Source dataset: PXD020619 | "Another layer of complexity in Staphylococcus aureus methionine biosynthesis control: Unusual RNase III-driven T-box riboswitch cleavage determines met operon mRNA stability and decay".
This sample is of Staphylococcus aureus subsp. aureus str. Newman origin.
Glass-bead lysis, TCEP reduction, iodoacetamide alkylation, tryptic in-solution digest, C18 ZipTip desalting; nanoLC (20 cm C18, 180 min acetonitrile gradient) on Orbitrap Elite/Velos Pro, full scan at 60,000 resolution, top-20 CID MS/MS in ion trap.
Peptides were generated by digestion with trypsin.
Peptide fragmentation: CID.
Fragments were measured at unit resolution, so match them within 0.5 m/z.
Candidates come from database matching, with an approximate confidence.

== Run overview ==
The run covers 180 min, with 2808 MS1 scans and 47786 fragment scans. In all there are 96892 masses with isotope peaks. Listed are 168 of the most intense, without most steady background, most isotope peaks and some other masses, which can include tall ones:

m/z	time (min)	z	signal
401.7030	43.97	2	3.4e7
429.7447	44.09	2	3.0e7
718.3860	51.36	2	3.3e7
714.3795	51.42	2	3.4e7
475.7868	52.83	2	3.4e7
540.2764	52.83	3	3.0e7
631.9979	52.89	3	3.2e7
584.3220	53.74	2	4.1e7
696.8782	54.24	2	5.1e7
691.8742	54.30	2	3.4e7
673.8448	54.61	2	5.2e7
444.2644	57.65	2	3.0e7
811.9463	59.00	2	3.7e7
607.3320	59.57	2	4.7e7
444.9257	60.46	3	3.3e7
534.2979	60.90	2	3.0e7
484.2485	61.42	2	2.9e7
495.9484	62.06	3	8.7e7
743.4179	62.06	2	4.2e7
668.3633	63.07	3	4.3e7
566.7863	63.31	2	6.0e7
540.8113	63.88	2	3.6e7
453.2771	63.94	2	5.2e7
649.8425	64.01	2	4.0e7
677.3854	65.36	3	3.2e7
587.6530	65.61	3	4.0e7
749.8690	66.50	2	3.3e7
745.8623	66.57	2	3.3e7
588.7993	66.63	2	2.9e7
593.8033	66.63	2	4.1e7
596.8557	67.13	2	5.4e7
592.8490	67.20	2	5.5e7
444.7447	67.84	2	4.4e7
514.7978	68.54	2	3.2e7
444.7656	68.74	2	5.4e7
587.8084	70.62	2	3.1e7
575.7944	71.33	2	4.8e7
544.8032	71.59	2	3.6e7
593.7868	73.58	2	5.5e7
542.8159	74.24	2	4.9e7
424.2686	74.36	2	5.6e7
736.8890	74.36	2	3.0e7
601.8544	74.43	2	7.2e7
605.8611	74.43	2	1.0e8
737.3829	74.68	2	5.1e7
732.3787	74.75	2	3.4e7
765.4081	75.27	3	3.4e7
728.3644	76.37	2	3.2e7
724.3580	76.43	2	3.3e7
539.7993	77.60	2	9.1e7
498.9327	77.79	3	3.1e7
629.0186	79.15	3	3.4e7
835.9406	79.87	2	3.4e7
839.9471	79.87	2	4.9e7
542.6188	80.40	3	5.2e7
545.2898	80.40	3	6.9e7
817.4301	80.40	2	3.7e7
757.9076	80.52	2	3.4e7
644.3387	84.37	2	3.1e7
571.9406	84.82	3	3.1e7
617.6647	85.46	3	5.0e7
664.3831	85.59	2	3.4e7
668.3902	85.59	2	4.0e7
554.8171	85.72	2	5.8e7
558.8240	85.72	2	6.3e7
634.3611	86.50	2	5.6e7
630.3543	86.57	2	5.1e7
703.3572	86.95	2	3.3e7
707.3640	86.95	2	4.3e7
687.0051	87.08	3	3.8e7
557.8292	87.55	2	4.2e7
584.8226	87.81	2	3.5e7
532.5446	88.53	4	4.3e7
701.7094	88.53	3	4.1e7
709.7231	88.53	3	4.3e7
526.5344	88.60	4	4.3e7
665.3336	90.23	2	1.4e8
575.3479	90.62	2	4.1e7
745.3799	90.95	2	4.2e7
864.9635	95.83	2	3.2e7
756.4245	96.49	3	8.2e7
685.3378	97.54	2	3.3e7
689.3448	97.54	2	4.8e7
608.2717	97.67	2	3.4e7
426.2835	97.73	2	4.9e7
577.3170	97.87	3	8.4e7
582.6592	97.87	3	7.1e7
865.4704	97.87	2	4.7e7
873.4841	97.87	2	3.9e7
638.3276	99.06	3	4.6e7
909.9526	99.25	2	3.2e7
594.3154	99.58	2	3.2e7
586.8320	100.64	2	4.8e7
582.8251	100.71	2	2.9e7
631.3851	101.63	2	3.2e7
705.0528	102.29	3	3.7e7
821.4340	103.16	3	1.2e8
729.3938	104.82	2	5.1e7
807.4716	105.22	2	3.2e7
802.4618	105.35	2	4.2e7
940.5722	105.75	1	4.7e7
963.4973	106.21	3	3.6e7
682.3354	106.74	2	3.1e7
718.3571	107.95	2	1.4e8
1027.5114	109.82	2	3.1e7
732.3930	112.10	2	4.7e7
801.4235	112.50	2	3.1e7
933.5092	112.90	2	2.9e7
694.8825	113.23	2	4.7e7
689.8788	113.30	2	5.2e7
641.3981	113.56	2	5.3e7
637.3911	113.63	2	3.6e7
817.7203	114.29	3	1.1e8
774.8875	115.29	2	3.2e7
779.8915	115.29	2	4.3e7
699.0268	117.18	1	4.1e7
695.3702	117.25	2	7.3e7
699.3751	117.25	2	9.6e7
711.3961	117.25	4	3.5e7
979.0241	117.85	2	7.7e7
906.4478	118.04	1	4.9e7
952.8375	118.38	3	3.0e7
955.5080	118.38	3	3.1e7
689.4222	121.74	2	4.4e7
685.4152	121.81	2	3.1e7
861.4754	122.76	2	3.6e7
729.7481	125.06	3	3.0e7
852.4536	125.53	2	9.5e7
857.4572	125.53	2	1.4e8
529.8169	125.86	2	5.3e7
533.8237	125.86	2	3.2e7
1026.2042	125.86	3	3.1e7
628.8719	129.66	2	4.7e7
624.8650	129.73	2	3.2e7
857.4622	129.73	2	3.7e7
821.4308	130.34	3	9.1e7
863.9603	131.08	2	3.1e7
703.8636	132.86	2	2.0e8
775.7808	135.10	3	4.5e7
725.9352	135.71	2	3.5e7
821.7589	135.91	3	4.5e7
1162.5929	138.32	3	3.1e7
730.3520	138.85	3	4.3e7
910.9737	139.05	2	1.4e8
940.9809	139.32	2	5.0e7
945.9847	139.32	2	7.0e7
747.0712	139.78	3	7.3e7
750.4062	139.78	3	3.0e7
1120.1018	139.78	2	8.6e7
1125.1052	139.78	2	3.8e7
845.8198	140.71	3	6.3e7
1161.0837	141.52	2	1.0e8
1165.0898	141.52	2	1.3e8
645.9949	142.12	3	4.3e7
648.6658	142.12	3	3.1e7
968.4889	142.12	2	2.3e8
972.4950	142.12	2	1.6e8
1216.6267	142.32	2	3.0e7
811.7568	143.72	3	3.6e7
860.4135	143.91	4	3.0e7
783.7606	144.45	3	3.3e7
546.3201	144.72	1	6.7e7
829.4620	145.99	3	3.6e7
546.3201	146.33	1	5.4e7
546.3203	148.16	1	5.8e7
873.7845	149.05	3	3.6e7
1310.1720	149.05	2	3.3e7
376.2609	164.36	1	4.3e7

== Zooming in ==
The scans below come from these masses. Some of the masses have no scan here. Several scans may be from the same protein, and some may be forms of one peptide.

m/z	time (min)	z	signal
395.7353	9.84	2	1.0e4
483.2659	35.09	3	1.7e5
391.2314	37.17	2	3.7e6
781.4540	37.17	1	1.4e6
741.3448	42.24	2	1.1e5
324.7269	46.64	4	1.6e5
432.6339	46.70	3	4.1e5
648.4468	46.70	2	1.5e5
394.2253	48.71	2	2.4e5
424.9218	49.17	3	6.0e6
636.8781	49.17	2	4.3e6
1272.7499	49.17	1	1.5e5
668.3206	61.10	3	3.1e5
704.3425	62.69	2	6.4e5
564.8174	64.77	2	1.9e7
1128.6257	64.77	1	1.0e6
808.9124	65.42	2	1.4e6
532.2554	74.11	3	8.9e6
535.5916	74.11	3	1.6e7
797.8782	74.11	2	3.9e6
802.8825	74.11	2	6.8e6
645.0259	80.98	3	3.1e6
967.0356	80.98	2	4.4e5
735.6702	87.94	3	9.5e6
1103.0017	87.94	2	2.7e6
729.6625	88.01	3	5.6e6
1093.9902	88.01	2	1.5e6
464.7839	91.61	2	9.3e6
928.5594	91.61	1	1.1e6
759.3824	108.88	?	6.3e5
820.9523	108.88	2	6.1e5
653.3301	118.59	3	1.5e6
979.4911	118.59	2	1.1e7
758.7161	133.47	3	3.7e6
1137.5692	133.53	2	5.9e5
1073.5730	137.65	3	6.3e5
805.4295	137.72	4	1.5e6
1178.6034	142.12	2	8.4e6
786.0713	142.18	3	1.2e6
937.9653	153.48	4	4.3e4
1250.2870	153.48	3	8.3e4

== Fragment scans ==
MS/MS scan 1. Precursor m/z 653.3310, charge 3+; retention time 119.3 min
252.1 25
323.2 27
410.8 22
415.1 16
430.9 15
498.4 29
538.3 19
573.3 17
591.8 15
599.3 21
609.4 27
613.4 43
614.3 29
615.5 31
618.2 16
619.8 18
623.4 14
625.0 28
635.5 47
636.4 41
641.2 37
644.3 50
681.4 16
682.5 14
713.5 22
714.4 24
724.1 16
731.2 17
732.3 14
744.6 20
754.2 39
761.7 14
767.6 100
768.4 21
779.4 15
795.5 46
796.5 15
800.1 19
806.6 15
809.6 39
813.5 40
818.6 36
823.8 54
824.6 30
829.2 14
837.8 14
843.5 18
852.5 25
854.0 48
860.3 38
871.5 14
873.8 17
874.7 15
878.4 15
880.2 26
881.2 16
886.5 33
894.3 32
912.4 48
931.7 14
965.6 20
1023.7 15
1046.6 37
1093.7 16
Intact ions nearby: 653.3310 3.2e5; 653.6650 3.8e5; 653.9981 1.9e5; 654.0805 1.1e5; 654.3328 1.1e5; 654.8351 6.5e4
Possible sequences:
1. AQENGLTVVDAFNFEAPK(+8.01) - very high
Protein: Large ribosomal subunit protein uL4 (rplD, A6QJ91)
Peak annotations:
252.1 25 y2
323.2 27 y3
410.8 22 ?
415.1 16 ?
430.9 15 y7++
498.4 29 ?
538.3 19 ?
573.3 17 y10++
591.8 15 ?
599.3 21 y5
609.4 27 ?
613.4 43 b6
614.3 29 ?
615.5 31 ?
618.2 16 ?
619.8 18 ?
623.4 14 ?
625.0 28 ?
635.5 47 ?
636.4 41 ?
641.2 37 ?
644.3 50 ?
681.4 16 ?
682.5 14 ?
713.5 22 y6
714.4 24 b7
724.1 16 ?
731.2 17 ?
732.3 14 ?
744.6 20 ?
754.2 39 b14++
761.7 14 ?
767.6 100 ?
768.4 21 ?
779.4 15 ?
795.5 46 ?
796.5 15 ?
800.1 19 ?
806.6 15 y15-H2O++
809.6 39 b15-H2O++
813.5 40 b8
818.6 36 b15++
823.8 54 ?
824.6 30 ?
829.2 14 ?
837.8 14 ?
843.5 18 y7-NH3
852.5 25 ?
854.0 48 b16++
860.3 38 y7
871.5 14 ?
873.8 17 ?
874.7 15 ?
878.4 15 ?
880.2 26 y16++
881.2 16 ?
886.5 33 ?
894.3 32 ?
912.4 48 b9
931.7 14 ?
965.6 20 ?
1023.7 15 ?
1046.6 37 y9
1093.7 16 ?

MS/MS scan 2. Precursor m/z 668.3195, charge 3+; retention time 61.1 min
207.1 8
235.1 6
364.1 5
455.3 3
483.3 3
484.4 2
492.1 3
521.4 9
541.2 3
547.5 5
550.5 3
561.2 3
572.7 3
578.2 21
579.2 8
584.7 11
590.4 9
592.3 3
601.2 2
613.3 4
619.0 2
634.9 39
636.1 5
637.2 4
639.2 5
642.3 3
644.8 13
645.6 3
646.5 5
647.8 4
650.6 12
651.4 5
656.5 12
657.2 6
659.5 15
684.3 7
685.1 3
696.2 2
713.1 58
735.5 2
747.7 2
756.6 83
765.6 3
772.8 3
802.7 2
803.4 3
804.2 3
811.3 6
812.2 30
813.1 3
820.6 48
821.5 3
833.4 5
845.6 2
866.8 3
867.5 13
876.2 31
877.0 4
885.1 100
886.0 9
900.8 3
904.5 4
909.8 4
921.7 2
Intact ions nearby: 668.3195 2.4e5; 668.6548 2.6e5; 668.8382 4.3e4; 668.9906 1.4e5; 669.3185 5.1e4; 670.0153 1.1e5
Possible sequences:
1. AYEQSGVNIHAGYEAVER(+10.01) - very high
Protein: Phosphoribosylformylglycinamidine cyclo-ligase (purM, A6QFS9)
Peak annotations:
207.1 8 ?
235.1 6 b2
364.1 5 b3
455.3 3 ?
483.3 3 ?
484.4 2 ?
492.1 3 b4
521.4 9 y9++
541.2 3 ?
547.5 5 ?
550.5 3 ?
561.2 3 b5-H2O
572.7 3 ?
578.2 21 y10++
579.2 8 ?
584.7 11 ?
590.4 9 y16+++
592.3 3 ?
601.2 2 ?
613.3 4 y5
619.0 2 ?
634.9 39 y11++
636.1 5 ?
637.2 4 ?
639.2 5 ?
642.3 3 ?
644.8 13 y17+++
645.6 3 ?
646.5 5 ?
647.8 4 ?
650.6 12 ?
651.4 5 ?
656.5 12 ?
657.2 6 ?
659.5 15 ?
684.3 7 y12++
685.1 3 ?
696.2 2 ?
713.1 58 y13++
735.5 2 ?
747.7 2 ?
756.6 83 y14++
765.6 3 ?
772.8 3 ?
802.7 2 ?
803.4 3 ?
804.2 3 ?
811.3 6 ?
812.2 30 ?
813.1 3 ?
820.6 48 y15++
821.5 3 ?
833.4 5 y7
845.6 2 ?
866.8 3 ?
867.5 13 ?
876.2 31 y16-H2O++
877.0 4 ?
885.1 100 y16++
886.0 9 ?
900.8 3 ?
904.5 4 y8
909.8 4 ?
921.7 2 ?

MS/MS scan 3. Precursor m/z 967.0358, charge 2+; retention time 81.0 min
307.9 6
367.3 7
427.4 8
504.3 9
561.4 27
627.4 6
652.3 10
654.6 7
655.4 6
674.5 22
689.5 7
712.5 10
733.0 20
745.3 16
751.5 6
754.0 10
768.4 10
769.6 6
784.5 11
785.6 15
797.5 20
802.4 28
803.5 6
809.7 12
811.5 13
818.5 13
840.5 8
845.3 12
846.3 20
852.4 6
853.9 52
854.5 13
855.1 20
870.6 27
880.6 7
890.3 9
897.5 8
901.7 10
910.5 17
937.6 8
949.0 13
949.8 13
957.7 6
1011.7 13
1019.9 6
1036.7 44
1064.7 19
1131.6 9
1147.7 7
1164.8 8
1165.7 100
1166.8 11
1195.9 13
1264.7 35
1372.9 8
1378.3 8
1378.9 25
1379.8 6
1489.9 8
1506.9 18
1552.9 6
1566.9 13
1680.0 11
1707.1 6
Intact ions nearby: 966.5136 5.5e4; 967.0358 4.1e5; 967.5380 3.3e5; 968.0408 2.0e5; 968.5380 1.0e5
Possible sequences:
1. ILAEQNVEAYQIGHIVK(+8.01) - very high
Protein: Phosphoribosylformylglycinamidine cyclo-ligase (purM, A6QFS9)
Peak annotations:
307.9 6 ?
367.3 7 y3
427.4 8 b4
504.3 9 y4
561.4 27 y5
627.4 6 ?
652.3 10 b6-NH3
654.6 7 ?
655.4 6 ?
674.5 22 y6
689.5 7 ?
712.5 10 ?
733.0 20 ?
745.3 16 ?
751.5 6 b7-NH3
754.0 10 y13++
768.4 10 b7
769.6 6 ?
784.5 11 y7-H2O
785.6 15 y7-NH3
797.5 20 ?
802.4 28 ?
803.5 6 ?
809.7 12 y14-H2O++
811.5 13 ?
818.5 13 y14++
840.5 8 b15++
845.3 12 ?
846.3 20 ?
852.4 6 ?
853.9 52 y15++
854.5 13 ?
855.1 20 ?
870.6 27 ?
880.6 7 b8-NH3
890.3 9 b16++
897.5 8 b8
901.7 10 y16-H2O++
910.5 17 y16++
937.6 8 ?
949.0 13 ?
949.8 13 ?
957.7 6 ?
1011.7 13 ?
1019.9 6 ?
1036.7 44 y9
1064.7 19 ?
1131.6 9 b10
1147.7 7 y10-H2O
1164.8 8 ?
1165.7 100 y10
1166.8 11 y10 13C
1195.9 13 ?
1264.7 35 y11
1372.9 8 b12
1378.3 8 ?
1378.9 25 y12
1379.8 6 y12 13C
1489.9 8 y13-NH3
1506.9 18 y13
1552.9 6 ?
1566.9 13 b14
1680.0 11 b15
1707.1 6 y15

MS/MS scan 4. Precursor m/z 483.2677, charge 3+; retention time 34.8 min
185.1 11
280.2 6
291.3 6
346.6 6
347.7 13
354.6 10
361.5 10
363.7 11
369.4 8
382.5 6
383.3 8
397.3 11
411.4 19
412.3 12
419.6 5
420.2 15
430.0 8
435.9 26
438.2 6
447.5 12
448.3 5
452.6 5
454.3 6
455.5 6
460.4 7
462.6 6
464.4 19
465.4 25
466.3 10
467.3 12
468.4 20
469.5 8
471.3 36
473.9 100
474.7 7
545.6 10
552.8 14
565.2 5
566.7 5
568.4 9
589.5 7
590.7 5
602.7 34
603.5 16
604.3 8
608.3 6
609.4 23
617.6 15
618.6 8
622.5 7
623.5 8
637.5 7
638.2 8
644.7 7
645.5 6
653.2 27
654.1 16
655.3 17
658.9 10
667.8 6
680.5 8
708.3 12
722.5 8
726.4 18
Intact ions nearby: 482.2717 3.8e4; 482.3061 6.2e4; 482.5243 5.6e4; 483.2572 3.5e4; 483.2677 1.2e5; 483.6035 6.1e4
Possible sequences:
1. MK(+8.01)EIVIASNNQGK(+8.01) - very high
Protein: dITP/XTP pyrophosphatase (SAV1152, P64309)
Peak annotations:
185.1 11 ?
280.2 6 ?
291.3 6 ?
346.6 6 ?
347.7 13 ?
354.6 10 ?
361.5 10 ?
363.7 11 y7++
369.4 8 ?
382.5 6 ?
383.3 8 ?
397.3 11 b3 or b7++
411.4 19 ?
412.3 12 ?
419.6 5 ?
420.2 15 y8++
430.0 8 ?
435.9 26 ?
438.2 6 ?
447.5 12 ?
448.3 5 ?
452.6 5 ?
454.3 6 y4
455.5 6 ?
460.4 7 ?
462.6 6 ?
464.4 19 ?
465.4 25 ?
466.3 10 ?
467.3 12 ?
468.4 20 ?
469.5 8 ?
471.3 36 ?
473.9 100 ?
474.7 7 ?
545.6 10 ?
552.8 14 ?
565.2 5 ?
566.7 5 ?
568.4 9 y5
589.5 7 ?
590.7 5 ?
602.7 34 ?
603.5 16 ?
604.3 8 ?
608.3 6 ?
609.4 23 b5
617.6 15 ?
618.6 8 ?
622.5 7 ?
623.5 8 ?
637.5 7 ?
638.2 8 ?
644.7 7 ?
645.5 6 ?
653.2 27 ?
654.1 16 ?
655.3 17 y6
658.9 10 y12++
667.8 6 ?
680.5 8 ?
708.3 12 ?
722.5 8 b6
726.4 18 y7

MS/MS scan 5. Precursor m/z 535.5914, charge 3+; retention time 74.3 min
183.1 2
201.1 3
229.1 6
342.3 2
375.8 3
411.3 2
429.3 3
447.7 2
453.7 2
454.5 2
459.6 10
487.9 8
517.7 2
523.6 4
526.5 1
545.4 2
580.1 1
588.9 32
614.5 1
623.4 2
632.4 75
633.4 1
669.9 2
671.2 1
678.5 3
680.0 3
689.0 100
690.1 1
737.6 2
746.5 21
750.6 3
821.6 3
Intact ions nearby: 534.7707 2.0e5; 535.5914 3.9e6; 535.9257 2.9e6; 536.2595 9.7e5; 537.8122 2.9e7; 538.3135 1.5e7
Possible sequences:
1. LDISSDSHPFYTGR(+10.01) - very high
Protein: Large ribosomal subunit protein bL31B (rpmE2, A6QIW4)
Peak annotations:
183.1 2 ?
201.1 3 a2
229.1 6 b2
342.3 2 b3
375.8 3 y6++
411.3 2 b4-H2O
429.3 3 b4
447.7 2 ?
453.7 2 ?
454.5 2 ?
459.6 10 y12+++
487.9 8 y8++
517.7 2 ?
523.6 4 ?
526.5 1 ?
545.4 2 ?
580.1 1 ?
588.9 32 y10++
614.5 1 ?
623.4 2 ?
632.4 75 ?
633.4 1 ?
669.9 2 ?
671.2 1 ?
678.5 3 ?
680.0 3 y12-H2O++
689.0 100 y12++
690.1 1 ?
737.6 2 y13-H2O++
746.5 21 y13++
750.6 3 y6
821.6 3 ?

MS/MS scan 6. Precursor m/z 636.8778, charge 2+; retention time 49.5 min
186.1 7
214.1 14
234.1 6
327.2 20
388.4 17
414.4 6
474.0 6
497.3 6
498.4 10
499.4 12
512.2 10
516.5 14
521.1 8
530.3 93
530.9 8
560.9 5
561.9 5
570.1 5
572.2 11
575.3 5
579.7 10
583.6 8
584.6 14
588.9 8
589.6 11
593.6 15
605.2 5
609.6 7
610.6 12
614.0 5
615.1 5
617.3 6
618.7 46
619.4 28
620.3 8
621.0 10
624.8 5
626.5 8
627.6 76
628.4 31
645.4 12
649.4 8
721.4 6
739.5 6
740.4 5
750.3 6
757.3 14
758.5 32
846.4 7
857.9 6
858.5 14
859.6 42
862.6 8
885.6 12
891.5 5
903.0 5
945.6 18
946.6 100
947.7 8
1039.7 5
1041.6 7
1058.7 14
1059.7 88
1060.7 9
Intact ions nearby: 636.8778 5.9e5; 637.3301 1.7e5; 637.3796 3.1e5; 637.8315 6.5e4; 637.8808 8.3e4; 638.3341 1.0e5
Possible sequences:
1. NVLSTLEQPK(+8.01)K(+8.01) - very high
Protein: Large ribosomal subunit protein uL4 (rplD, A6QJ91)
Peak annotations:
186.1 7 a2
214.1 14 b2
234.1 6 ?
327.2 20 b3
388.4 17 y3
414.4 6 b4
474.0 6 y8++
497.3 6 b5-H2O
498.4 10 y4-H2O or b5-NH3
499.4 12 y4-NH3
512.2 10 ?
516.5 14 y4
521.1 8 ?
530.3 93 y9++
530.9 8 ?
560.9 5 ?
561.9 5 ?
570.1 5 ?
572.2 11 ?
575.3 5 ?
579.7 10 ?
583.6 8 ?
584.6 14 ?
588.9 8 ?
589.6 11 ?
593.6 15 ?
605.2 5 ?
609.6 7 ?
610.6 12 ?
614.0 5 ?
615.1 5 ?
617.3 6 ?
618.7 46 ?
619.4 28 ?
620.3 8 ?
621.0 10 ?
624.8 5 ?
626.5 8 ?
627.6 76 prec-H2O++
628.4 31 ?
645.4 12 y5
649.4 8 ?
721.4 6 ?
739.5 6 b7-H2O
740.4 5 ?
750.3 6 ?
757.3 14 b7
758.5 32 y6
846.4 7 ?
857.9 6 ?
858.5 14 ?
859.6 42 y7
862.6 8 ?
885.6 12 b8
891.5 5 ?
903.0 5 ?
945.6 18 ?
946.6 100 y8
947.7 8 y8 13C
1039.7 5 ?
1041.6 7 y9-H2O
1058.7 14 ?
1059.7 88 y9
1060.7 9 y9 13C

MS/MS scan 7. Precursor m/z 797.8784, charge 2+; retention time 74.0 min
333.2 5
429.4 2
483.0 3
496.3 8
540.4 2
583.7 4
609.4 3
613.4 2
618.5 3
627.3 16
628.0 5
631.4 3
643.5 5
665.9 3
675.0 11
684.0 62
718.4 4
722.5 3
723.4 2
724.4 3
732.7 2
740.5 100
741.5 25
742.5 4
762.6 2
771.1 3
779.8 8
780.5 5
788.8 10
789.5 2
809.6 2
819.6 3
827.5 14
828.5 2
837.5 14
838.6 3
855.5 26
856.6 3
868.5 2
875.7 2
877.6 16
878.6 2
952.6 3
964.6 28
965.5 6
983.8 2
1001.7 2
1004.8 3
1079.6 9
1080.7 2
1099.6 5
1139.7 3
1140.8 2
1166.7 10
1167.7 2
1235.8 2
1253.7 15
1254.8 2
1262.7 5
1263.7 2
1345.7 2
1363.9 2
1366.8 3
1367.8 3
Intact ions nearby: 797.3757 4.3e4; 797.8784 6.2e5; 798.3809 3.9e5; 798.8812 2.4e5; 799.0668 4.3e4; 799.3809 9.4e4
Against scan 5, this peptide measures about 10.01 Da lighter. Recurring here: scan 5's b4. Moved by the same mass, divided by the ion's charge: that scan's y6 to 740.5, y8++ to 483.0, y12++ to 684.0.
Possible sequences:
1. LDISSDSHPFYTGR - very high
Protein: Large ribosomal subunit protein bL31B (rpmE2, A6QIW4)
Peak annotations:
333.2 5 y3
429.4 2 b4
483.0 3 y8++
496.3 8 y4
540.4 2 ?
583.7 4 ?
609.4 3 ?
613.4 2 b6-H2O
618.5 3 ?
627.3 16 y11++
628.0 5 ?
631.4 3 b6
643.5 5 y5
665.9 3 ?
675.0 11 y12-H2O++
684.0 62 y12++
718.4 4 b7
722.5 3 y6-H2O
723.4 2 ?
724.4 3 ?
732.7 2 ?
740.5 100 y6
741.5 25 ?
742.5 4 ?
762.6 2 ?
771.1 3 ?
779.8 8 ?
780.5 5 ?
788.8 10 prec-H2O++
789.5 2 ?
809.6 2 ?
819.6 3 ?
827.5 14 a8
828.5 2 ?
837.5 14 b8-H2O
838.6 3 b8-H2O 13C
855.5 26 b8
856.6 3 b8 13C
868.5 2 ?
875.7 2 ?
877.6 16 y7
878.6 2 y7 13C
952.6 3 b9
964.6 28 y8
965.5 6 y8 13C
983.8 2 ?
1001.7 2 ?
1004.8 3 ?
1079.6 9 y9
1080.7 2 y9 13C
1099.6 5 b10
1139.7 3 ?
1140.8 2 ?
1166.7 10 y10
1167.7 2 y10 13C
1235.8 2 ?
1253.7 15 y11
1254.8 2 y11 13C
1262.7 5 b11
1263.7 2 b11 13C
1345.7 2 b12-H2O
1363.9 2 ?
1366.8 3 y12
1367.8 3 ?

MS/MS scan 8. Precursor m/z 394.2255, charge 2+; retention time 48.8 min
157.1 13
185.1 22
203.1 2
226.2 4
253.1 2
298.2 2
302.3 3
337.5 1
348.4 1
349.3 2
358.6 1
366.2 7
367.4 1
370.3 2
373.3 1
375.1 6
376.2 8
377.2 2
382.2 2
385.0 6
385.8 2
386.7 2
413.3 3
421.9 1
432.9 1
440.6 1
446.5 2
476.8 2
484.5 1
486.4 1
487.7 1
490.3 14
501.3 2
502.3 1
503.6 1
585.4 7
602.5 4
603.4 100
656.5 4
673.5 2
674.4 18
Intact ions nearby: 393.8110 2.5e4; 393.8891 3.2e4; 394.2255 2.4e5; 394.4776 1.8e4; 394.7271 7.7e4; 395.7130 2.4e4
Possible sequences:
1. LAIDYGK(+8.01) - very high
Protein: Phosphoribosylformylglycinamidine cyclo-ligase (purM, A6QFS9)
Peak annotations:
157.1 13 a2
185.1 22 b2
203.1 2 ?
226.2 4 ?
253.1 2 ?
298.2 2 b3
302.3 3 y5++
337.5 1 ?
348.4 1 ?
349.3 2 ?
358.6 1 ?
366.2 7 ?
367.4 1 ?
370.3 2 ?
373.3 1 ?
375.1 6 ?
376.2 8 ?
377.2 2 ?
382.2 2 ?
385.0 6 ?
385.8 2 ?
386.7 2 ?
413.3 3 b4
421.9 1 ?
432.9 1 ?
440.6 1 ?
446.5 2 ?
476.8 2 ?
484.5 1 ?
486.4 1 ?
487.7 1 ?
490.3 14 y4
501.3 2 ?
502.3 1 ?
503.6 1 ?
585.4 7 y5-H2O
602.5 4 ?
603.4 100 y5
656.5 4 y6-H2O
673.5 2 ?
674.4 18 y6

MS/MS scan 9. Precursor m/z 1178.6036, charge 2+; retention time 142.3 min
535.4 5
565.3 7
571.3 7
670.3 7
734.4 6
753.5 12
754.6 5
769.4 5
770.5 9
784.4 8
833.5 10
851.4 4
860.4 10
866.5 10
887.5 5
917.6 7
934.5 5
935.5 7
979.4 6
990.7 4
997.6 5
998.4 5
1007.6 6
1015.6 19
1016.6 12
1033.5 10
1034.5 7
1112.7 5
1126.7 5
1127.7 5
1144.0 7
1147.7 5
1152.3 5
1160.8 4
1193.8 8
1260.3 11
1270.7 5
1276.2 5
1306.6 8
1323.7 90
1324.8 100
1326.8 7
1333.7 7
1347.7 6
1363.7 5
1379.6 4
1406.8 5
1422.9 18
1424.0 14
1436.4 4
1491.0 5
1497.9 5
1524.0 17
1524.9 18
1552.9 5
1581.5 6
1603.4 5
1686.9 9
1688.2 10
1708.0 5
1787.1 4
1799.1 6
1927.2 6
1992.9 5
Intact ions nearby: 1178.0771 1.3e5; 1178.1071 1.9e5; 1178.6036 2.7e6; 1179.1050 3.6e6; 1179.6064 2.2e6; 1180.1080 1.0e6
Possible sequences:
1. VGGELDVYTVPELEEVLTPMR(+10.01) - high
Protein: Anti-sigma-B factor antagonist (rsbV, P66837)
Peak annotations:
535.4 5 ?
565.3 7 ?
571.3 7 b6
670.3 7 b7
734.4 6 ?
753.5 12 y13-H2O++
754.6 5 ?
769.4 5 ?
770.5 9 ?
784.4 8 ?
833.5 10 b8
851.4 4 ?
860.4 10 ?
866.5 10 ?
887.5 5 ?
917.6 7 ?
934.5 5 b9
935.5 7 ?
979.4 6 ?
990.7 4 ?
997.6 5 ?
998.4 5 ?
1007.6 6 y17++
1015.6 19 b10-H2O
1016.6 12 b10-H2O 13C
1033.5 10 b10
1034.5 7 b10 13C
1112.7 5 b11-H2O
1126.7 5 ?
1127.7 5 ?
1144.0 7 ?
1147.7 5 ?
1152.3 5 ?
1160.8 4 ?
1193.8 8 ?
1260.3 11 ?
1270.7 5 ?
1276.2 5 ?
1306.6 8 y11-NH3
1323.7 90 y11
1324.8 100 ?
1326.8 7 ?
1333.7 7 ?
1347.7 6 ?
1363.7 5 ?
1379.6 4 ?
1406.8 5 ?
1422.9 18 y12
1424.0 14 y12 13C
1436.4 4 ?
1491.0 5 ?
1497.9 5 ?
1524.0 17 y13
1524.9 18 y13 13C
1552.9 5 ?
1581.5 6 ?
1603.4 5 ?
1686.9 9 y14
1688.2 10 ?
1708.0 5 ?
1787.1 4 ?
1799.1 6 ?
1927.2 6 ?
1992.9 5 ?

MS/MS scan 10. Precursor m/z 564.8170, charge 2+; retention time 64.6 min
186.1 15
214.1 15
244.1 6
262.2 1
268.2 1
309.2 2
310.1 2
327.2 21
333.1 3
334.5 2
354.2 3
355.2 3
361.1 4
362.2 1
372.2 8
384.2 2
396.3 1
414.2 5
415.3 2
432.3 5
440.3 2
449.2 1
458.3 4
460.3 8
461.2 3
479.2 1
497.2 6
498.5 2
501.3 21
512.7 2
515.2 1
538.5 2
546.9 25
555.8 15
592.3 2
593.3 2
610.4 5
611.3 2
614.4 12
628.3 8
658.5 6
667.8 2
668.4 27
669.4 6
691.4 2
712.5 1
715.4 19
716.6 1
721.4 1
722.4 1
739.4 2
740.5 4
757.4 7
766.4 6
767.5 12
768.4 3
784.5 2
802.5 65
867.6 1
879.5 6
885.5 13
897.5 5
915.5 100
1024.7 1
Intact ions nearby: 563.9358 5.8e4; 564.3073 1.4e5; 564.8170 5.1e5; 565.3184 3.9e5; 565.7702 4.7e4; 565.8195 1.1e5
Relative to scan 6, this peptide measures about 144.12 Da lighter. The peaks in common include that scan's b2, b3, b4, b7 and b8. Moved by the same mass: that scan's y3 to 244.1 (y2 here), y4 to 372.2 (y3 here), y5 to 501.3 (y4 here), y6 to 614.4 (y5 here), y7 to 715.4 (y6 here).
Possible sequences:
1. NVLSTLEQPK - very high
Protein: Large ribosomal subunit protein uL4 (rplD, A6QJ91)
Peak annotations:
186.1 15 a2
214.1 15 b2
244.1 6 y2
262.2 1 ?
268.2 1 ?
309.2 2 ?
310.1 2 ?
327.2 21 b3
333.1 3 ?
334.5 2 ?
354.2 3 y3-H2O
355.2 3 y3-NH3
361.1 4 ?
362.2 1 ?
372.2 8 y3
384.2 2 ?
396.3 1 ?
414.2 5 b4
415.3 2 ?
432.3 5 ?
440.3 2 ?
449.2 1 ?
458.3 4 y8++
460.3 8 ?
461.2 3 ?
479.2 1 ?
497.2 6 b5-H2O
498.5 2 ?
501.3 21 y4
512.7 2 ?
515.2 1 ?
538.5 2 ?
546.9 25 ?
555.8 15 prec-H2O++
592.3 2 ?
593.3 2 ?
610.4 5 b6-H2O
611.3 2 ?
614.4 12 y5
628.3 8 b6
658.5 6 ?
667.8 2 ?
668.4 27 ?
669.4 6 ?
691.4 2 ?
712.5 1 ?
715.4 19 y6
716.6 1 y6 13C
721.4 1 ?
722.4 1 ?
739.4 2 b7-H2O
740.5 4 b7-NH3
757.4 7 b7
766.4 6 ?
767.5 12 ?
768.4 3 ?
784.5 2 y7-H2O
802.5 65 y7
867.6 1 ?
879.5 6 ?
885.5 13 b8
897.5 5 y8-H2O
915.5 100 y8
1024.7 1 ?

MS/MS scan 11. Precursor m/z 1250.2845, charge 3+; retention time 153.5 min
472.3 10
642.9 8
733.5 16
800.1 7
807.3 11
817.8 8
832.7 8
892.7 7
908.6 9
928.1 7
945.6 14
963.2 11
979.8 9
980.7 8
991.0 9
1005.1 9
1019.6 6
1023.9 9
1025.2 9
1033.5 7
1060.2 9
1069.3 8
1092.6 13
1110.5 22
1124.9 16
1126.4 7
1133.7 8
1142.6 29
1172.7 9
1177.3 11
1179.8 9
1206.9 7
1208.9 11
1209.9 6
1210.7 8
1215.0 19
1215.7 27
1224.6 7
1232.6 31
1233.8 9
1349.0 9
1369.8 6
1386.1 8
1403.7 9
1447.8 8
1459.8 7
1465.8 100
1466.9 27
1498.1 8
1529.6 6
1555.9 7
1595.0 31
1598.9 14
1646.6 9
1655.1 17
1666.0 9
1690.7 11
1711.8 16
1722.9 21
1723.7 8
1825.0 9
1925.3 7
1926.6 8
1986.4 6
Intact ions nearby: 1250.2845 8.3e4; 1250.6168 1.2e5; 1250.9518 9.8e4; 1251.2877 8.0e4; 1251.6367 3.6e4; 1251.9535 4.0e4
Possible sequences:
1. HDSIGIDAVAMC(+57.02)VNDILTTGAEPLYFLDYIATNK(+8.01) - very high
Protein: Phosphoribosylformylglycinamidine cyclo-ligase (purM, A6QFS9)
Peak annotations:
472.3 10 ?
642.9 8 ?
733.5 16 y12++ or b14-H2O++
800.1 7 b15++
807.3 11 ?
817.8 8 ?
832.7 8 ?
892.7 7 ?
908.6 9 b9
928.1 7 ?
945.6 14 y8
963.2 11 y17++
979.8 9 ?
980.7 8 ?
991.0 9 ?
1005.1 9 b19-H2O++
1019.6 6 y18++
1023.9 9 ?
1025.2 9 ?
1033.5 7 b20-H2O++
1060.2 9 ?
1069.3 8 b21-H2O++
1092.6 13 y9
1110.5 22 b11
1124.9 16 y20-H2O++
1126.4 7 ?
1133.7 8 ?
1142.6 29 b22++
1172.7 9 ?
1177.3 11 ?
1179.8 9 ?
1206.9 7 ?
1208.9 11 ?
1209.9 6 ?
1210.7 8 ?
1215.0 19 ?
1215.7 27 ?
1224.6 7 ?
1232.6 31 ?
1233.8 9 ?
1349.0 9 ?
1369.8 6 b13
1386.1 8 y24++
1403.7 9 ?
1447.8 8 y12-H2O
1459.8 7 ?
1465.8 100 y12
1466.9 27 y12 13C
1498.1 8 ?
1529.6 6 ?
1555.9 7 ?
1595.0 31 y13
1598.9 14 ?
1646.6 9 ?
1655.1 17 b30++
1666.0 9 y14
1690.7 11 b31++
1711.8 16 b16
1722.9 21 y15
1723.7 8 y15 13C
1825.0 9 b17
1925.3 7 ?
1926.6 8 ?
1986.4 6 ?

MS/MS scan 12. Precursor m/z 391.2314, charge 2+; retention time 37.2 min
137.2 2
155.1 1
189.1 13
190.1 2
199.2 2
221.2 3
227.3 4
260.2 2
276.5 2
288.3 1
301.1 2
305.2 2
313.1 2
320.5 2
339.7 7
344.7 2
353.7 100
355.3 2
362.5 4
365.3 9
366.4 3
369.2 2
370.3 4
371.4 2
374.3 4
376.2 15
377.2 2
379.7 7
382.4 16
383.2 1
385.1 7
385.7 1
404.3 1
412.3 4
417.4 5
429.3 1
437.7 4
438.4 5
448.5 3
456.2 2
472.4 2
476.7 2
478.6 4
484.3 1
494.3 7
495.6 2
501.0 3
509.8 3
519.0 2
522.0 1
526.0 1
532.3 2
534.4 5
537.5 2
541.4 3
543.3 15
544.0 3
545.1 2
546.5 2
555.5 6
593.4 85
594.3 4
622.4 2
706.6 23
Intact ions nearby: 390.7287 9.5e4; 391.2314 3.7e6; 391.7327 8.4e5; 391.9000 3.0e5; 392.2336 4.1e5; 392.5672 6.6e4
Possible sequences:
1. K(+8.01)VEEVLG - very high
Protein: Large ribosomal subunit protein uL4 (rplD, A6QJ91)
Peak annotations:
137.2 2 ?
155.1 1 ?
189.1 13 y2
190.1 2 ?
199.2 2 ?
221.2 3 ?
227.3 4 ?
260.2 2 ?
276.5 2 ?
288.3 1 ?
301.1 2 ?
305.2 2 ?
313.1 2 ?
320.5 2 ?
339.7 7 ?
344.7 2 ?
353.7 100 b6++
355.3 2 ?
362.5 4 ?
365.3 9 b3
366.4 3 b3 13C
369.2 2 ?
370.3 4 ?
371.4 2 ?
374.3 4 ?
376.2 15 ?
377.2 2 ?
379.7 7 ?
382.4 16 prec-H2O++
383.2 1 ?
385.1 7 ?
385.7 1 ?
404.3 1 ?
412.3 4 ?
417.4 5 y4
429.3 1 ?
437.7 4 ?
438.4 5 ?
448.5 3 ?
456.2 2 ?
472.4 2 ?
476.7 2 ?
478.6 4 ?
484.3 1 ?
494.3 7 b4
495.6 2 ?
501.0 3 ?
509.8 3 ?
519.0 2 ?
522.0 1 ?
526.0 1 ?
532.3 2 ?
534.4 5 ?
537.5 2 ?
541.4 3 ?
543.3 15 ?
544.0 3 ?
545.1 2 ?
546.5 2 ?
555.5 6 ?
593.4 85 b5
594.3 4 b5 13C
622.4 2 ?
706.6 23 b6

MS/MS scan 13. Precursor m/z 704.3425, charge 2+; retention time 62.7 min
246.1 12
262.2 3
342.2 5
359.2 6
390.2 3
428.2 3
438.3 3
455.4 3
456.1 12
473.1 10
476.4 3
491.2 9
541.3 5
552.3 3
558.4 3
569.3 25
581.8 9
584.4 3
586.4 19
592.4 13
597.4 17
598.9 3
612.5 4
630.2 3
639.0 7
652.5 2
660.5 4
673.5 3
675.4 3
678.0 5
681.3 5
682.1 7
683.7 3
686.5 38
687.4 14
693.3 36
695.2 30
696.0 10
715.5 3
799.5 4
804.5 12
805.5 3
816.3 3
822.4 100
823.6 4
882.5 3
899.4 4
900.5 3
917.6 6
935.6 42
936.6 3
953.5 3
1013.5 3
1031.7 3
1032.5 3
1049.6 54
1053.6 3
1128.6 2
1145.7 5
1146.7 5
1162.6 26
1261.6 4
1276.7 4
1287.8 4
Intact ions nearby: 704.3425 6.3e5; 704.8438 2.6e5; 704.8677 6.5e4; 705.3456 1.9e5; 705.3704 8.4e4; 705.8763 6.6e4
Possible sequences:
1. MNLNIETTTQDK - very high
Protein: Anti-sigma-B factor antagonist (rsbV, P66837)
Peak annotations:
246.1 12 b2
262.2 3 y2
342.2 5 b3-NH3
359.2 6 b3
390.2 3 y3
428.2 3 ?
438.3 3 ?
455.4 3 b4-H2O
456.1 12 b4-NH3
473.1 10 b4
476.4 3 ?
491.2 9 y4
541.3 5 ?
552.3 3 ?
558.4 3 a5
569.3 25 b5-NH3
581.8 9 y10++
584.4 3 ?
586.4 19 b5
592.4 13 y5
597.4 17 ?
598.9 3 ?
612.5 4 ?
630.2 3 ?
639.0 7 y11++
652.5 2 ?
660.5 4 ?
673.5 3 ?
675.4 3 y6-H2O
678.0 5 ?
681.3 5 ?
682.1 7 ?
683.7 3 ?
686.5 38 ?
687.4 14 ?
693.3 36 y6
695.2 30 prec-H2O++
696.0 10 ?
715.5 3 b6
799.5 4 b7-NH3
804.5 12 y7-H2O
805.5 3 ?
816.3 3 b7
822.4 100 y7
823.6 4 y7 13C
882.5 3 ?
899.4 4 b8-H2O
900.5 3 ?
917.6 6 ?
935.6 42 y8
936.6 3 y8 13C
953.5 3 ?
1013.5 3 ?
1031.7 3 y9-H2O
1032.5 3 ?
1049.6 54 y9
1053.6 3 ?
1128.6 2 b10-H2O
1145.7 5 ?
1146.7 5 ?
1162.6 26 y10
1261.6 4 b11
1276.7 4 y11
1287.8 4 ?

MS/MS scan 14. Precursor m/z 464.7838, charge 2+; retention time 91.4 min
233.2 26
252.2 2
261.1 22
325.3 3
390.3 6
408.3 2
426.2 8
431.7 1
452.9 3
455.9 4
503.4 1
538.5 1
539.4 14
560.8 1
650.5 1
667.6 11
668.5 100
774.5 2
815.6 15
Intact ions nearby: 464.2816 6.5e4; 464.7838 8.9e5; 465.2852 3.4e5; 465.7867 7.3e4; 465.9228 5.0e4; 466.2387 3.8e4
Possible sequences:
1. LFEITGLK(+8.01) - very high
Protein: Anti-sigma-B factor antagonist (rsbV, P66837)
Peak annotations:
233.2 26 a2
252.2 2 ?
261.1 22 b2
325.3 3 y3
390.3 6 b3
408.3 2 ?
426.2 8 ?
431.7 1 ?
452.9 3 ?
455.9 4 prec-H2O++
503.4 1 b4
538.5 1 ?
539.4 14 y5
560.8 1 ?
650.5 1 y6-H2O
667.6 11 ?
668.5 100 y6
774.5 2 b7
815.6 15 y7

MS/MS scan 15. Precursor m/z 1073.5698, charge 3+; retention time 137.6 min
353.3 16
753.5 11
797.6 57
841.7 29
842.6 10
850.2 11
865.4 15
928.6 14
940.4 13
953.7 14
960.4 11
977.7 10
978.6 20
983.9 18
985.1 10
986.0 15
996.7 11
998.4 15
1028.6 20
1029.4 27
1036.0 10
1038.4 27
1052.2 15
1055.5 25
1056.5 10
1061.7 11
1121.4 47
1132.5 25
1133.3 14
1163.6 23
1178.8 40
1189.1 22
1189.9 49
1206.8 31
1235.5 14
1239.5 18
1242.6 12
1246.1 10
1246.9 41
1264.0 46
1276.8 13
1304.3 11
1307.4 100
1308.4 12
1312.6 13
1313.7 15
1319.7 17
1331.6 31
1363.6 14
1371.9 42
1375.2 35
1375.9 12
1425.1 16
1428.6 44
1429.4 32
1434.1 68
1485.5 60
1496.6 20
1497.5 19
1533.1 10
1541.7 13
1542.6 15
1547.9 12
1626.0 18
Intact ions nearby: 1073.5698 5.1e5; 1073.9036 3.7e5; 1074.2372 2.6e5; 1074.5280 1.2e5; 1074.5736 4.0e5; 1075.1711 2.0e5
Possible sequences:
1. K(+8.01)LINESGIDLASNFDNR(+10.01)PFIDVFLEPTK(+8.01) - very high
Protein: Phosphoribosylformylglycinamidine cyclo-ligase (purM, A6QFS9)
Peak annotations:
353.3 16 y3
753.5 11 ?
797.6 57 y13++
841.7 29 y7
842.6 10 y7 13C
850.2 11 ?
865.4 15 ?
928.6 14 y15++
940.4 13 ?
953.7 14 b17++
960.4 11 ?
977.7 10 ?
978.6 20 b9
983.9 18 ?
985.1 10 ?
986.0 15 ?
996.7 11 ?
998.4 15 ?
1028.6 20 ?
1029.4 27 y17++
1036.0 10 ?
1038.4 27 ?
1052.2 15 ?
1055.5 25 ?
1056.5 10 ?
1061.7 11 ?
1121.4 47 y19++
1132.5 25 b20++
1133.3 14 ?
1163.6 23 ?
1178.8 40 y20++
1189.1 22 ?
1189.9 49 b21++
1206.8 31 ?
1235.5 14 y21++
1239.5 18 b22++
1242.6 12 ?
1246.1 10 ?
1246.9 41 ?
1264.0 46 y22++
1276.8 13 ?
1304.3 11 ?
1307.4 100 y23++
1308.4 12 ?
1312.6 13 b23++
1313.7 15 y11
1319.7 17 ?
1331.6 31 ?
1363.6 14 ?
1371.9 42 y24++
1375.2 35 ?
1375.9 12 ?
1425.1 16 ?
1428.6 44 y25++
1429.4 32 ?
1434.1 68 b25++
1485.5 60 y26++
1496.6 20 ?
1497.5 19 ?
1533.1 10 b27++ or y27-H2O++
1541.7 13 y27++
1542.6 15 ?
1547.9 12 ?
1626.0 18 ?

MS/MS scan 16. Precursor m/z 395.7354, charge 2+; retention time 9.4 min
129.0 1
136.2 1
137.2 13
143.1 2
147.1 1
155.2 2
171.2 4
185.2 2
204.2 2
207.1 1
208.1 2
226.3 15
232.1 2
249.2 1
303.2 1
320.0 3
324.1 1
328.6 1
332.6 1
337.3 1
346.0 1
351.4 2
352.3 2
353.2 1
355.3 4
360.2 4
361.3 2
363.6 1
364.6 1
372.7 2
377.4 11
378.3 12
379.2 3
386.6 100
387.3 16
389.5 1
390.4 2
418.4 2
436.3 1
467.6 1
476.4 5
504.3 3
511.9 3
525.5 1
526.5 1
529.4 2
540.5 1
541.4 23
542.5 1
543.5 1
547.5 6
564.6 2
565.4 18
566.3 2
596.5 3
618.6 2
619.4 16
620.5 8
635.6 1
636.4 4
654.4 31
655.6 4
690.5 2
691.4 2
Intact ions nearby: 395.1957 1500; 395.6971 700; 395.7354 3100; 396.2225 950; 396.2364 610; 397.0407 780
Possible sequences:
1. K(+8.01)LADEAK(+8.01) - very high
Protein: FPRL1 inhibitory protein (flr, A0A5S9I478)
Peak annotations:
129.0 1 ?
136.2 1 ?
137.2 13 y1-H2O
143.1 2 ?
147.1 1 ?
155.2 2 ?
171.2 4 ?
185.2 2 ?
204.2 2 ?
207.1 1 ?
208.1 2 ?
226.3 15 y2
232.1 2 ?
249.2 1 ?
303.2 1 ?
320.0 3 ?
324.1 1 ?
328.6 1 ?
332.6 1 ?
337.3 1 ?
346.0 1 ?
351.4 2 ?
352.3 2 ?
353.2 1 ?
355.3 4 y3
360.2 4 ?
361.3 2 ?
363.6 1 ?
364.6 1 ?
372.7 2 ?
377.4 11 ?
378.3 12 ?
379.2 3 ?
386.6 100 prec-H2O++
387.3 16 ?
389.5 1 ?
390.4 2 ?
418.4 2 ?
436.3 1 ?
467.6 1 ?
476.4 5 ?
504.3 3 ?
511.9 3 ?
525.5 1 ?
526.5 1 ?
529.4 2 ?
540.5 1 ?
541.4 23 y5
542.5 1 y5 13C
543.5 1 ?
547.5 6 b5-H2O
564.6 2 ?
565.4 18 b5
566.3 2 b5 13C
596.5 3 ?
618.6 2 ?
619.4 16 b6-NH3
620.5 8 b6-NH3 13C
635.6 1 ?
636.4 4 ?
654.4 31 y6
655.6 4 y6 13C
690.5 2 ?
691.4 2 ?

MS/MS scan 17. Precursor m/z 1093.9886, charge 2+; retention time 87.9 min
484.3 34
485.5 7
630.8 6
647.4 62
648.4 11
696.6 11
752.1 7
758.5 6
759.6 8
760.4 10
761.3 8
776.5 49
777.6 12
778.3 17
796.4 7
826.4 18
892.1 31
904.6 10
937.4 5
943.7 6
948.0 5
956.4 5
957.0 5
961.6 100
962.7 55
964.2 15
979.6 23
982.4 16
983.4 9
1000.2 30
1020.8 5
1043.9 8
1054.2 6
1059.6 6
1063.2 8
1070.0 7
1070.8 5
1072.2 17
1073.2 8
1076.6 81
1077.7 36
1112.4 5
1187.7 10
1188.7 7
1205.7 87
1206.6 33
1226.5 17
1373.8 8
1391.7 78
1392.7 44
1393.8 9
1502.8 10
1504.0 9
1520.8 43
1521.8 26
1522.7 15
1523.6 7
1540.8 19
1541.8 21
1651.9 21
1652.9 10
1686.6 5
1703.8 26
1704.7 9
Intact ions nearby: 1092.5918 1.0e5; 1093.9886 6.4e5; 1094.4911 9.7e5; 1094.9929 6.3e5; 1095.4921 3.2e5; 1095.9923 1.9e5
Possible sequences:
1. TSSEMMEWEDGKEYPVIR - very high
Protein: Large ribosomal subunit protein bL31B (rpmE2, A6QIW4)
Peak annotations:
484.3 34 y4
485.5 7 y4 13C
630.8 6 ?
647.4 62 y5
648.4 11 y5 13C
696.6 11 y11++
752.1 7 y12-H2O++
758.5 6 y6-H2O
759.6 8 ?
760.4 10 ?
761.3 8 ?
776.5 49 y6
777.6 12 y6 13C
778.3 17 b7-H2O
796.4 7 b7
826.4 18 y13++
892.1 31 y14++
904.6 10 y7
937.4 5 ?
943.7 6 y8-H2O
948.0 5 ?
956.4 5 y15++
957.0 5 ?
961.6 100 y8
962.7 55 y8 13C
964.2 15 ?
979.6 23 ?
982.4 16 b8
983.4 9 b8 13C
1000.2 30 y16++
1020.8 5 ?
1043.9 8 ?
1054.2 6 ?
1059.6 6 y9-NH3
1063.2 8 ?
1070.0 7 ?
1070.8 5 ?
1072.2 17 ?
1073.2 8 ?
1076.6 81 y9
1077.7 36 y9 13C
1112.4 5 ?
1187.7 10 y10-H2O
1188.7 7 ?
1205.7 87 y10
1206.6 33 y10 13C
1226.5 17 b10
1373.8 8 y11-H2O
1391.7 78 y11
1392.7 44 y11 13C
1393.8 9 ?
1502.8 10 y12-H2O
1504.0 9 y12-H2O 13C
1520.8 43 y12
1521.8 26 y12 13C
1522.7 15 ?
1523.6 7 ?
1540.8 19 b13
1541.8 21 b13 13C
1651.9 21 y13
1652.9 10 y13 13C
1686.6 5 b14-NH3
1703.8 26 b14
1704.7 9 b14 13C

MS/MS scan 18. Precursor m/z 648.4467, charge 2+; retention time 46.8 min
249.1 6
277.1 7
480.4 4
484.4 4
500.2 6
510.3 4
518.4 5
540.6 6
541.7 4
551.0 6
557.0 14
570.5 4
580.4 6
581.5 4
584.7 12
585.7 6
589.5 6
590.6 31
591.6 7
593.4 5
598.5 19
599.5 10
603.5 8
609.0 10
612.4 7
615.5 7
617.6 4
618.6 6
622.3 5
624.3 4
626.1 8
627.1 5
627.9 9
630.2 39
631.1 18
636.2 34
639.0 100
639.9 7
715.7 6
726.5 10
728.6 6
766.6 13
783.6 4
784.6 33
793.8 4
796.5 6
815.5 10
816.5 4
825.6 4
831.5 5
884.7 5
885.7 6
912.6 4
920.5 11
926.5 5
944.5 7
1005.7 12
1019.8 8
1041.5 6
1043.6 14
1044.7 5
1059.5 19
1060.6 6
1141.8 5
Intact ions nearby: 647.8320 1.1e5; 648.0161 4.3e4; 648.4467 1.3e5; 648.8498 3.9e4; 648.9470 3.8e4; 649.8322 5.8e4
Possible sequences:
1. LYVK(+8.01)PVLALK(+8.01)K(+8.01) - very high
Protein: Phosphoribosylformylglycinamidine cyclo-ligase (purM, A6QFS9)
Peak annotations:
249.1 6 a2
277.1 7 b2
480.4 4 ?
484.4 4 a4
500.2 6 ?
510.3 4 ?
518.4 5 ?
540.6 6 ?
541.7 4 ?
551.0 6 ?
557.0 14 ?
570.5 4 ?
580.4 6 ?
581.5 4 ?
584.7 12 ?
585.7 6 ?
589.5 6 ?
590.6 31 ?
591.6 7 ?
593.4 5 ?
598.5 19 ?
599.5 10 ?
603.5 8 ?
609.0 10 ?
612.4 7 ?
615.5 7 ?
617.6 4 ?
618.6 6 ?
622.3 5 ?
624.3 4 ?
626.1 8 ?
627.1 5 ?
627.9 9 ?
630.2 39 ?
631.1 18 ?
636.2 34 ?
639.0 100 prec-H2O++
639.9 7 ?
715.7 6 ?
726.5 10 ?
728.6 6 ?
766.6 13 ?
783.6 4 ?
784.6 33 y7
793.8 4 ?
796.5 6 ?
815.5 10 ?
816.5 4 ?
825.6 4 ?
831.5 5 ?
884.7 5 ?
885.7 6 ?
912.6 4 ?
920.5 11 y8
926.5 5 ?
944.5 7 ?
1005.7 12 b9
1019.8 8 y9
1041.5 6 ?
1043.6 14 ?
1044.7 5 ?
1059.5 19 ?
1060.6 6 ?
1141.8 5 b10

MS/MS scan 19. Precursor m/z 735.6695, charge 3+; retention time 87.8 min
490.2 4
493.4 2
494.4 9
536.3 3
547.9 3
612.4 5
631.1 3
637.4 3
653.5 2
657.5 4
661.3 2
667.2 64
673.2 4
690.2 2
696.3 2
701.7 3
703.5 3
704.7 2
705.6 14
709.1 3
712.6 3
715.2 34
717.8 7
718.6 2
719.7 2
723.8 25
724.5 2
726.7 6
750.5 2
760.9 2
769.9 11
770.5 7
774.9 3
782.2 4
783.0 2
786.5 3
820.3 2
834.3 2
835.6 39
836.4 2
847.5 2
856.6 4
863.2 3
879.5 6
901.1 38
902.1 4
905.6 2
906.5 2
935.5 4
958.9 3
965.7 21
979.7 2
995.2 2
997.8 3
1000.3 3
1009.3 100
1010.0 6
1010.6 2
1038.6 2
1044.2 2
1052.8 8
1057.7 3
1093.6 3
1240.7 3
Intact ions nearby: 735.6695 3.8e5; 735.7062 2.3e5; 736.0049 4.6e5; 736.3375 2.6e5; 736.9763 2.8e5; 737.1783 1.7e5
Relative to scan 17, this peptide measures about 18.02 Da heavier. Moved by the same mass, divided by the ion's charge: scan 17's y11++ to 705.6, y13++ to 835.6, y14++ to 901.1, y15++ to 965.7, y16++ to 1009.3.
Possible sequences:
1. TSSEMMEWEDGK(+8.01)EYPVIR(+10.01) - very high
Protein: Large ribosomal subunit protein bL31B (rpmE2, A6QIW4)
Peak annotations:
490.2 4 ?
493.4 2 ?
494.4 9 y4
536.3 3 b5
547.9 3 ?
612.4 5 y10++
631.1 3 ?
637.4 3 ?
653.5 2 ?
657.5 4 y5
661.3 2 ?
667.2 64 b6
673.2 4 ?
690.2 2 ?
696.3 2 ?
701.7 3 ?
703.5 3 ?
704.7 2 ?
705.6 14 y11++
709.1 3 ?
712.6 3 ?
715.2 34 ?
717.8 7 ?
718.6 2 ?
719.7 2 ?
723.8 25 ?
724.5 2 ?
726.7 6 ?
750.5 2 ?
760.9 2 ?
769.9 11 y12++
770.5 7 ?
774.9 3 b13++
782.2 4 ?
783.0 2 ?
786.5 3 y6
820.3 2 ?
834.3 2 ?
835.6 39 y13++
836.4 2 ?
847.5 2 ?
856.6 4 b14++
863.2 3 ?
879.5 6 ?
901.1 38 y14++
902.1 4 ?
905.6 2 ?
906.5 2 ?
935.5 4 ?
958.9 3 ?
965.7 21 y15++
979.7 2 ?
995.2 2 ?
997.8 3 ?
1000.3 3 ?
1009.3 100 y16++
1010.0 6 ?
1010.6 2 ?
1038.6 2 ?
1044.2 2 ?
1052.8 8 y17++
1057.7 3 ?
1093.6 3 ?
1240.7 3 ?

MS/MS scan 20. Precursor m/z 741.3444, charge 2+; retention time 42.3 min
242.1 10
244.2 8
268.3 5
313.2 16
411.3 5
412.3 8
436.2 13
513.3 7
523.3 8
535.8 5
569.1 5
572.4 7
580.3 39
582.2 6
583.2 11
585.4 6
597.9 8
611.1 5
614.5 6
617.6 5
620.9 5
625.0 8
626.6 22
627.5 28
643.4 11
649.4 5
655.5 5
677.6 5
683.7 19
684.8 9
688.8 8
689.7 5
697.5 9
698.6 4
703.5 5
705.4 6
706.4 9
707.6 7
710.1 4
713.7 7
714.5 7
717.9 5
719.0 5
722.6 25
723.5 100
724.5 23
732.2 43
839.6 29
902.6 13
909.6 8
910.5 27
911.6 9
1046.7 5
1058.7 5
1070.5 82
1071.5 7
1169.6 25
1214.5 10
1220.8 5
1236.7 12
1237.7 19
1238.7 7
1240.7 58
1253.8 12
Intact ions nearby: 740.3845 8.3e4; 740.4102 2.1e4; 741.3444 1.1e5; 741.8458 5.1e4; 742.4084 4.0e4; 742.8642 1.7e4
Possible sequences:
1. LQAVC(+57.02)AVC(+57.02)GSSSSR - very high
Protein: Thymidine kinase (tdk, P65230)
Peak annotations:
242.1 10 b2
244.2 8 y2-H2O
268.3 5 ?
313.2 16 b3
411.3 5 y8-H2O++
412.3 8 b4
436.2 13 y4
513.3 7 ?
523.3 8 y5
535.8 5 y10++
569.1 5 ?
572.4 7 b5
580.3 39 y6
582.2 6 ?
583.2 11 ?
585.4 6 y11++
597.9 8 ?
611.1 5 ?
614.5 6 ?
617.6 5 ?
620.9 5 y12++
625.0 8 ?
626.6 22 ?
627.5 28 ?
643.4 11 b6
649.4 5 ?
655.5 5 ?
677.6 5 ?
683.7 19 ?
684.8 9 ?
688.8 8 ?
689.7 5 ?
697.5 9 ?
698.6 4 ?
703.5 5 ?
705.4 6 ?
706.4 9 ?
707.6 7 ?
710.1 4 ?
713.7 7 ?
714.5 7 a7
717.9 5 ?
719.0 5 ?
722.6 25 ?
723.5 100 ?
724.5 23 ?
732.2 43 prec-H2O++
839.6 29 y8
902.6 13 b8
909.6 8 ?
910.5 27 y9
911.6 9 y9 13C
1046.7 5 b10
1058.7 5 ?
1070.5 82 y10
1071.5 7 y10 13C
1169.6 25 y11
1214.5 10 ?
1220.8 5 ?
1236.7 12 ?
1237.7 19 ?
1238.7 7 ?
1240.7 58 y12
1253.8 12 ?

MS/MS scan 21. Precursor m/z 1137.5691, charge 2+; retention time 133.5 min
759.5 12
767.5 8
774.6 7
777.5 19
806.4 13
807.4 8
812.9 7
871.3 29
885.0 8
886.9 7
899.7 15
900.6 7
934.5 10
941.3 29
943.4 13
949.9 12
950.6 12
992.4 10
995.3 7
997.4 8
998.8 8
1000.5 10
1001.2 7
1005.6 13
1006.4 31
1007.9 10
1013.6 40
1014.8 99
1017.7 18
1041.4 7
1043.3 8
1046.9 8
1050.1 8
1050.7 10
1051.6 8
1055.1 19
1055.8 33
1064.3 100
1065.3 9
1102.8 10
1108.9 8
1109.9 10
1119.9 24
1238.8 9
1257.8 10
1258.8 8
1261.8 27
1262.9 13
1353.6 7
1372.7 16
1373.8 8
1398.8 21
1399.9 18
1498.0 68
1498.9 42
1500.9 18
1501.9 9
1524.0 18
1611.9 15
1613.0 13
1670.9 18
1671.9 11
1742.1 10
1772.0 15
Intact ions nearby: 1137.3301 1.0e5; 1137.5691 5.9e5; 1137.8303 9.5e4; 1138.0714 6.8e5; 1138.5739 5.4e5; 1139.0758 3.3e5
Possible sequences:
1. LFEITGLKDLMHVNEGTEVE - very high
Protein: Anti-sigma-B factor antagonist (rsbV, P66837)
Peak annotations:
759.5 12 y7-H2O
767.5 8 ?
774.6 7 b7
777.5 19 y7
806.4 13 ?
807.4 8 ?
812.9 7 ?
871.3 29 b15++
885.0 8 ?
886.9 7 ?
899.7 15 b16++
900.6 7 ?
934.5 10 ?
941.3 29 ?
943.4 13 ?
949.9 12 ?
950.6 12 ?
992.4 10 ?
995.3 7 ?
997.4 8 ?
998.8 8 y18-H2O++
1000.5 10 ?
1001.2 7 ?
1005.6 13 ?
1006.4 31 ?
1007.9 10 y18++
1013.6 40 y9
1014.8 99 b18++
1017.7 18 b9
1041.4 7 ?
1043.3 8 ?
1046.9 8 ?
1050.1 8 ?
1050.7 10 ?
1051.6 8 ?
1055.1 19 ?
1055.8 33 ?
1064.3 100 b19++
1065.3 9 ?
1102.8 10 a10
1108.9 8 ?
1109.9 10 ?
1119.9 24 ?
1238.8 9 ?
1257.8 10 y11
1258.8 8 y11 13C
1261.8 27 b11
1262.9 13 b11 13C
1353.6 7 ?
1372.7 16 y12
1373.8 8 y12 13C
1398.8 21 b12
1399.9 18 b12 13C
1498.0 68 b13
1498.9 42 b13 13C
1500.9 18 y13
1501.9 9 y13 13C
1524.0 18 ?
1611.9 15 b14
1613.0 13 b14 13C
1670.9 18 y15
1671.9 11 y15 13C
1742.1 10 ?
1772.0 15 y16

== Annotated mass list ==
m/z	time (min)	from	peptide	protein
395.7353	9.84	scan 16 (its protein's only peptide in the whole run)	K(+8.01)LADEAK(+8.01)	flr (rests on one peptide)
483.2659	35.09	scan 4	MK(+8.01)EIVIASNNQGK(+8.01)	SAV1152
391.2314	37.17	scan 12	K(+8.01)VEEVLG	rplD
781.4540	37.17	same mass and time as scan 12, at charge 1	K(+8.01)VEEVLG	rplD
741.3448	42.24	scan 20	LQAVC(+57.02)AVC(+57.02)GSSSSR	tdk
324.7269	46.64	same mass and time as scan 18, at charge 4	LYVK(+8.01)PVLALK(+8.01)K(+8.01)	purM
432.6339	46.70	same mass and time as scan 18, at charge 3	LYVK(+8.01)PVLALK(+8.01)K(+8.01)	purM
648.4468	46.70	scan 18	LYVK(+8.01)PVLALK(+8.01)K(+8.01)	purM
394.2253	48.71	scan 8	LAIDYGK(+8.01)	purM
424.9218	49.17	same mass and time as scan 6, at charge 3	NVLSTLEQPK(+8.01)K(+8.01)	rplD
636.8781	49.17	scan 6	NVLSTLEQPK(+8.01)K(+8.01)	rplD
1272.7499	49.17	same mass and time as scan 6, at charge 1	NVLSTLEQPK(+8.01)K(+8.01)	rplD
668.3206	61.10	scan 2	AYEQSGVNIHAGYEAVER(+10.01)	purM
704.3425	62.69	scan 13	MNLNIETTTQDK	rsbV
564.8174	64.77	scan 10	NVLSTLEQPK	rplD
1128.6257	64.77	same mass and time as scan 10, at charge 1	NVLSTLEQPK	rplD
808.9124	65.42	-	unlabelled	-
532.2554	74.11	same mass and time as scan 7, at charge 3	LDISSDSHPFYTGR	rpmE2
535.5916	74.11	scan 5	LDISSDSHPFYTGR(+10.01)	rpmE2
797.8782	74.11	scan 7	LDISSDSHPFYTGR	rpmE2
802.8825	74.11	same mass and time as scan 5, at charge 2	LDISSDSHPFYTGR(+10.01)	rpmE2
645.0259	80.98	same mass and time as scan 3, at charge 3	ILAEQNVEAYQIGHIVK(+8.01)	purM
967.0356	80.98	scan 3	ILAEQNVEAYQIGHIVK(+8.01)	purM
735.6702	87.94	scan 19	TSSEMMEWEDGK(+8.01)EYPVIR(+10.01)	rpmE2
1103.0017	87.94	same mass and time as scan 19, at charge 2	TSSEMMEWEDGK(+8.01)EYPVIR(+10.01)	rpmE2
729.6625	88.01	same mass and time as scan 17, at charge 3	TSSEMMEWEDGKEYPVIR	rpmE2
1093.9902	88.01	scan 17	TSSEMMEWEDGKEYPVIR	rpmE2
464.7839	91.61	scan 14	LFEITGLK(+8.01)	rsbV
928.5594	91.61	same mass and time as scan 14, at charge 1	LFEITGLK(+8.01)	rsbV
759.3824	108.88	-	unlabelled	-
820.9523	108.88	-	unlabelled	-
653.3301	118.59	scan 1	AQENGLTVVDAFNFEAPK(+8.01)	rplD
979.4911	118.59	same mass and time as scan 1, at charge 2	AQENGLTVVDAFNFEAPK(+8.01)	rplD
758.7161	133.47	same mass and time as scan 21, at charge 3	LFEITGLKDLMHVNEGTEVE	rsbV
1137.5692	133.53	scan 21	LFEITGLKDLMHVNEGTEVE	rsbV
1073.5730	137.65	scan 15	K(+8.01)LINESGIDLASNFDNR(+10.01)PFIDVFLEPTK(+8.01)	purM
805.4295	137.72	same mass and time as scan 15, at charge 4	K(+8.01)LINESGIDLASNFDNR(+10.01)PFIDVFLEPTK(+8.01)	purM
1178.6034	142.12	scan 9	VGGELDVYTVPELEEVLTPMR(+10.01)	rsbV
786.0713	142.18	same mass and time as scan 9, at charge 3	VGGELDVYTVPELEEVLTPMR(+10.01)	rsbV
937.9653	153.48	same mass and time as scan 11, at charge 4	HDSIGIDAVAMC(+57.02)VNDILTTGAEPLYFLDYIATNK(+8.01)	purM
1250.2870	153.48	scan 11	HDSIGIDAVAMC(+57.02)VNDILTTGAEPLYFLDYIATNK(+8.01)	purM

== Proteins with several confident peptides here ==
- Scans 1, 6, 10 and 12: 4 peptides of Large ribosomal subunit protein uL4 (rplD, A6QJ91). These scans cover residues 118-135, 141-151 and 201-207 of its 207 residues.
- Scans 2, 3, 8, 11, 15 and 18: 6 peptides of Phosphoribosylformylglycinamidine cyclo-ligase (purM, A6QFS9). These scans cover residues 4-21, 70-110, 196-234 and 315-331 of its 342 residues.
- Scans 5, 7, 17 and 19: 2 peptides of Large ribosomal subunit protein bL31B (rpmE2, A6QIW4). These scans cover residues 30-61 of its 84 residues.
- Scans 9, 13, 14 and 21: 4 peptides of Anti-sigma-B factor antagonist (rsbV, P66837). These scans cover residues 1-12, 18-38 and 89-108 of its 108 residues.